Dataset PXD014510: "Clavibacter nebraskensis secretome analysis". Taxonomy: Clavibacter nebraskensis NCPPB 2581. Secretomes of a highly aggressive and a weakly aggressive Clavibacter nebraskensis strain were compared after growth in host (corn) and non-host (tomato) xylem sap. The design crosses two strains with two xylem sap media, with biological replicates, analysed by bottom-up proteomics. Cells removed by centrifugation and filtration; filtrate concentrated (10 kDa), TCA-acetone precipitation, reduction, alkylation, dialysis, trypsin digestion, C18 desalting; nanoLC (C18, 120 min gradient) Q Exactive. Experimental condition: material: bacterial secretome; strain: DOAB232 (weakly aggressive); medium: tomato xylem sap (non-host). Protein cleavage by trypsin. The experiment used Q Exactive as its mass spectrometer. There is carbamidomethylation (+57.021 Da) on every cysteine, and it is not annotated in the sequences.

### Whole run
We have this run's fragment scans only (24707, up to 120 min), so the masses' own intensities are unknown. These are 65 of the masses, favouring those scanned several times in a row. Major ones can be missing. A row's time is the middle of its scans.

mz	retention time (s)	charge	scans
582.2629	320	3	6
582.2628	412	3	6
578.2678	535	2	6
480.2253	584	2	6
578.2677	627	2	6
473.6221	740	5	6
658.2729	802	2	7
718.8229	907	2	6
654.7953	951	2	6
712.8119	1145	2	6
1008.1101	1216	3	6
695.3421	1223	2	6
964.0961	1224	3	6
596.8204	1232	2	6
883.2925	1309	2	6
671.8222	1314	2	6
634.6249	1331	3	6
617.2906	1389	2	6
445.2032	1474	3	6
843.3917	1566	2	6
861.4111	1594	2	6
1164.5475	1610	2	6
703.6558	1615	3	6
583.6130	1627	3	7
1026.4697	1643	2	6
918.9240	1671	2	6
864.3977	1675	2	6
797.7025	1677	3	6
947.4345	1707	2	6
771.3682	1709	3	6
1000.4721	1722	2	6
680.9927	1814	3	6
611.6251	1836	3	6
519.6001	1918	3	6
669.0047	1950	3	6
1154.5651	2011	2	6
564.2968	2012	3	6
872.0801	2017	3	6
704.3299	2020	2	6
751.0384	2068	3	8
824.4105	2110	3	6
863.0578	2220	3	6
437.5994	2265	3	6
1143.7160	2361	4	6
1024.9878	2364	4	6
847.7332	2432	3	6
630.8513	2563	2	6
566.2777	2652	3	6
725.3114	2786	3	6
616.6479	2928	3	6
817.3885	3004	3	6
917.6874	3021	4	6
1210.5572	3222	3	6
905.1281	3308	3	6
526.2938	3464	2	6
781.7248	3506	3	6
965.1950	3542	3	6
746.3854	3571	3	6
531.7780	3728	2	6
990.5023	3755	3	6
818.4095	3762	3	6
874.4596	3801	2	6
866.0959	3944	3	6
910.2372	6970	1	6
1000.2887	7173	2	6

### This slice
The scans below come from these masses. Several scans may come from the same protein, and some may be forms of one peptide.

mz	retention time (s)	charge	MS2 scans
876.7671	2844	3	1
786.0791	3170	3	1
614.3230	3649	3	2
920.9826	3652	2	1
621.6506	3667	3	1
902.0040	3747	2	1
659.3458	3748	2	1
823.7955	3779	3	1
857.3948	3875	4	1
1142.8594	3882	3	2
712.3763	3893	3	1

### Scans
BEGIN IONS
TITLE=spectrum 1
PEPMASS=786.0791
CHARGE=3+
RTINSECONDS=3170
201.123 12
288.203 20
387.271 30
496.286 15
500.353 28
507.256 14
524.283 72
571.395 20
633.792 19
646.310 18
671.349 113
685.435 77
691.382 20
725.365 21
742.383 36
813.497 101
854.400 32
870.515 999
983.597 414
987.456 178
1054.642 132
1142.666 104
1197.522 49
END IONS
Top candidate: APQNLFAEDQTSALGQNALVIR 99%
Explained peaks: 288.203 (y2), 387.271 (y3), 500.353 (y4), 571.395 (y5), 685.435 (y6), 813.497 (y7), 870.515 (y8), 983.597 (y9), 1054.642 (y10), 524.283 (b5), 671.349 (b6), 742.383 (b7), 507.256 (b5-17), 725.365 (b7-17), 854.400 (b8-17), 496.286 (a5)

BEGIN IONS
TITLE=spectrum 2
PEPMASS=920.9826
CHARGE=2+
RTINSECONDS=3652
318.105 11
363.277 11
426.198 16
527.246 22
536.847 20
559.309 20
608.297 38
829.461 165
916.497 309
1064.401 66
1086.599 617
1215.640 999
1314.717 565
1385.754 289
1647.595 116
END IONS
Top candidate: TPEQAVEGLSGLWQGIR 90%
Explained peaks: 829.461 (y7), 916.497 (y8), 1086.599 (y10), 1215.640 (y11), 1314.717 (y12), 1385.754 (y13), 527.246 (b5), 608.297 (b6-18), 426.198 (PEQA internal)

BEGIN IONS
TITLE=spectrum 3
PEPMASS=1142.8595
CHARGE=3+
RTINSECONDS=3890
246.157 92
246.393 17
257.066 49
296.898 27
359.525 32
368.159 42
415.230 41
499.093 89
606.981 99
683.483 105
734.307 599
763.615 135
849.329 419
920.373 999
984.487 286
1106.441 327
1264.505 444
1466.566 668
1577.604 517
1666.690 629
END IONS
Top candidate: TAAAEQGLELIDVYTSVAQSDGTWADGNSDDAR 90%
Explained peaks: 246.157 (y2), 734.307 (y7), 849.329 (y8), 920.373 (y9), 1106.441 (y10), 1264.505 (y12), 1466.566 (y14), 984.487 (b10), 1577.604 (y15-17)

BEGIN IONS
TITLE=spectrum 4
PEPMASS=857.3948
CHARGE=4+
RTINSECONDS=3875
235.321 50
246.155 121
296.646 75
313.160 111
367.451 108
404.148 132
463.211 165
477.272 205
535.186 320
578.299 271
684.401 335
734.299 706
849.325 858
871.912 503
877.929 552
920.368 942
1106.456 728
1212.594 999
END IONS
Same neutral mass as scan 3, in a different charge state and at about the same time. Recurring here: scan 3's y2, y7, y8, y9 and y10.
Top candidate: TAAAEQGLELIDVYTSVAQSDGTWADGNSDDAR 60%; alternatively something else 40%
Explained peaks: 246.155 (y2), 734.299 (y7), 849.325 (y8), 920.368 (y9), 1106.456 (y10), 1212.594 (b12)

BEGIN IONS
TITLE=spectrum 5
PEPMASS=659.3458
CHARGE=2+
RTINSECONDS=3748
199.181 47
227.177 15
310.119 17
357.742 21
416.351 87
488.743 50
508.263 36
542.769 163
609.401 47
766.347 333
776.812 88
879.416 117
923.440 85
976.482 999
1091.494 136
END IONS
Top candidate: ILDPIEEFWR 90%
Explained peaks: 508.263 (y3), 766.347 (y5), 976.482 (y7), 488.743 (y7^2+), 1091.494 (y8), 227.177 (b2), 199.181 (a2)

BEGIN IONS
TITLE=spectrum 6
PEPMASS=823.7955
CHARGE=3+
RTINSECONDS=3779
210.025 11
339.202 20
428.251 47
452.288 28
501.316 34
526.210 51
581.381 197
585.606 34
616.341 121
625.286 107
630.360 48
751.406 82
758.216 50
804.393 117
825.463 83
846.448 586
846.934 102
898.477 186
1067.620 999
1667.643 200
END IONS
Top candidate: GAVPVAALVPPSDEVPQLVVELNR 60%; alternatively something else 40%
Explained peaks: 630.360 (y5), 1067.620 (y9), 846.448 (y15^2+), 339.202 (PQL internal), 452.288 (PVAAL internal), 625.286 (PPSDEV internal)

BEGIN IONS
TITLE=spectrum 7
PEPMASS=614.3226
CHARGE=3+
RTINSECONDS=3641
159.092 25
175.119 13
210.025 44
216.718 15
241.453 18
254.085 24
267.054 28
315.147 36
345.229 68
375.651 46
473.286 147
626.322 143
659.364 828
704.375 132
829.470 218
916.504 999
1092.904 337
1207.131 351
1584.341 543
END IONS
Top candidate: TPEQAVEGLSGLWQGIR 90%
Explained peaks: 175.119 (y1), 345.229 (y3), 473.286 (y4), 659.364 (y5), 829.470 (y7), 916.504 (y8), 626.322 (b6), 315.147 (WQ internal), 159.092 (Imm-W)

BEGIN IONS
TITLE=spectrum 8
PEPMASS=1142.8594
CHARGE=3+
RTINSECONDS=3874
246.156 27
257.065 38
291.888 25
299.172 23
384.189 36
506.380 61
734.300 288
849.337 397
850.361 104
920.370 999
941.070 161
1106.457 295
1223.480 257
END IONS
The same precursor as scan 3 and at about the same time. Shared peaks include scan 3's y2, y7, y8, y9 and y10.
Top candidate: TAAAEQGLELIDVYTSVAQSDGTWADGNSDDAR 60%; alternatively something else 40%
Explained peaks: 246.156 (y2), 734.300 (y7), 849.337 (y8), 920.370 (y9), 1106.457 (y10), 299.172 (QGL internal)

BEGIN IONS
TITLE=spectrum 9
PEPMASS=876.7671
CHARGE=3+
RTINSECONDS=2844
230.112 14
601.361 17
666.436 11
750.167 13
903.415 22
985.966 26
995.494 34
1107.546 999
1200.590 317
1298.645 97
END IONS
Top candidate: TQGQPEQYRPGTWGPASADELLAR 60%; alternatively something else 40%
Explained peaks: 601.361 (y5), 1107.546 (y20^2+), 230.112 (b2)

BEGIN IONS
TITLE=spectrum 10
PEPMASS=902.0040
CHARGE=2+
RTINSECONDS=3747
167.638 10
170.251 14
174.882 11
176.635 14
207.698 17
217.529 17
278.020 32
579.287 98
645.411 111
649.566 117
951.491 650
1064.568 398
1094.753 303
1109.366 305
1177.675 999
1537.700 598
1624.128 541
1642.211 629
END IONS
Top candidate: IAGPSSLIIFGVTGDLSR 60%; alternatively something else 40%
Explained peaks: 951.491 (y9), 1064.568 (y10), 1177.675 (y11)

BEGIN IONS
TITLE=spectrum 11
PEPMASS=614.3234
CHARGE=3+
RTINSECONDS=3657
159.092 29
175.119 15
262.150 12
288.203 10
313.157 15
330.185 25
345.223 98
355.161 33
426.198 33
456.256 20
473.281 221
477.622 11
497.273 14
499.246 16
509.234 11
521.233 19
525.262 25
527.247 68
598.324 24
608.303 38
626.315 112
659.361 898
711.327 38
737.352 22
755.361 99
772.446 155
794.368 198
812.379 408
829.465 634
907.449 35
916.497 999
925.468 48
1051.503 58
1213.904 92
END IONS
The same neutral mass as scan 2, at another charge and at about the same time. Recurring here: scan 2's b5, y7 and y8.
Top candidate: TPEQAVEGLSGLWQGIR 99%
Explained peaks: 175.119 (y1), 288.203 (y2), 345.223 (y3), 473.281 (y4), 659.361 (y5), 330.185 (y5^2+), 772.446 (y6), 829.465 (y7), 916.497 (y8), 527.247 (b5), 626.315 (b6), 755.361 (b7), 812.379 (b8), 925.468 (b9), 456.256 (y4-17), 509.234 (b5-18), 608.303 (b6-18), 737.352 (b7-18), 794.368 (b8-18), 907.449 (b9-18), 1051.503 (b11-18), 355.161 (PEQ internal), 426.198 (PEQA internal), 159.092 (Imm-W)

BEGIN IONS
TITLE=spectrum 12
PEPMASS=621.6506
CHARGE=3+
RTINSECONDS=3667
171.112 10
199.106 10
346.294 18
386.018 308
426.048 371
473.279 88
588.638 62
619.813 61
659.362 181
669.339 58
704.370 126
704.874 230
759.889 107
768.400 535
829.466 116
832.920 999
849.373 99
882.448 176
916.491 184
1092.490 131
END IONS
Top candidate: TPEQAVEGLSGLWQGIR, carrying a sodium ion in place of a proton (+21.982 Da) at an undetermined site 40%; alternatively something else 60%
Explained peaks: 473.279 (y4), 659.362 (y5), 829.466 (y7), 916.491 (y8), 704.370 (y13^2+), 768.400 (y14^2+), 832.920 (y15^2+), 199.106 (b2), 759.889 (y14-17^2+), 171.112 (a2)

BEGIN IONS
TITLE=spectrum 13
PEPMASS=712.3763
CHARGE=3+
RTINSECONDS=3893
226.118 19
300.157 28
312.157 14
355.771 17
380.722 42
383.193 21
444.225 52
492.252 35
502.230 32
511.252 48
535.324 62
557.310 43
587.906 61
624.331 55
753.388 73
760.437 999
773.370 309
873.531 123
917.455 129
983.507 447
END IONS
Top candidate: GAPDVAQIEYFAIPQFALGK 90%
Explained peaks: 535.324 (y5), 760.437 (y7), 380.722 (y7^2+), 226.118 (b3), 511.252 (b6), 312.157 (PDV internal), 383.193 (APDV internal), 444.225 (PQFA internal), 557.310 (PQFAL internal)

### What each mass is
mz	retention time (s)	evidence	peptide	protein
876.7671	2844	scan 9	TQGQPEQYRPGTWGPASADELLAR (uncertain)	zwfA2, if the peptide is right
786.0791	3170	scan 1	APQNLFAEDQTSALGQNALVIR	zwfA2
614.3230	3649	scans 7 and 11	TPEQAVEGLSGLWQGIR	Hydrolase (A0AAI8ZJV1)
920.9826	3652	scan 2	TPEQAVEGLSGLWQGIR	Hydrolase (A0AAI8ZJV1)
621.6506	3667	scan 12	TPEQAVEGLSGLWQGIR, carrying a sodium ion in place of a proton (+21.982 Da) at an undetermined site (only a guess)	Hydrolase (A0AAI8ZJV1), if the peptide is right
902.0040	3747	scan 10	IAGPSSLIIFGVTGDLSR (uncertain)	zwfA2, if the peptide is right
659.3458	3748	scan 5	ILDPIEEFWR	zwfA2
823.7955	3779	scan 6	GAVPVAALVPPSDEVPQLVVELNR (uncertain)	Hydrolase (A0AAI8ZJV1), if the peptide is right
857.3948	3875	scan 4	TAAAEQGLELIDVYTSVAQSDGTWADGNSDDAR (uncertain)	Hydrolase (A0AAI8ZJV1), if the peptide is right
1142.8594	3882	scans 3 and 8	TAAAEQGLELIDVYTSVAQSDGTWADGNSDDAR	Hydrolase (A0AAI8ZJV1)
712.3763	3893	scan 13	GAPDVAQIEYFAIPQFALGK	Sugar ABC transporter, substrate-binding protein (A0AAI9ELG6)

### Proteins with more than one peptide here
- Scans 1 and 5: 2 peptides of Glucose-6-phosphate 1-dehydrogenase (zwfA2, A0AAI8ZHZ1). These scans cover residues 381-402 and 472-481 of its 513 residues. Scans 9 and 10 may belong here too.
- Scans 2, 3, 7 and 11: 2 peptides of Hydrolase (CMN_02466, A0AAI8ZJV1). These scans cover residues 109-125 and 155-187 of its 213 residues. Scans 4, 6, 8 and 12 may belong here too.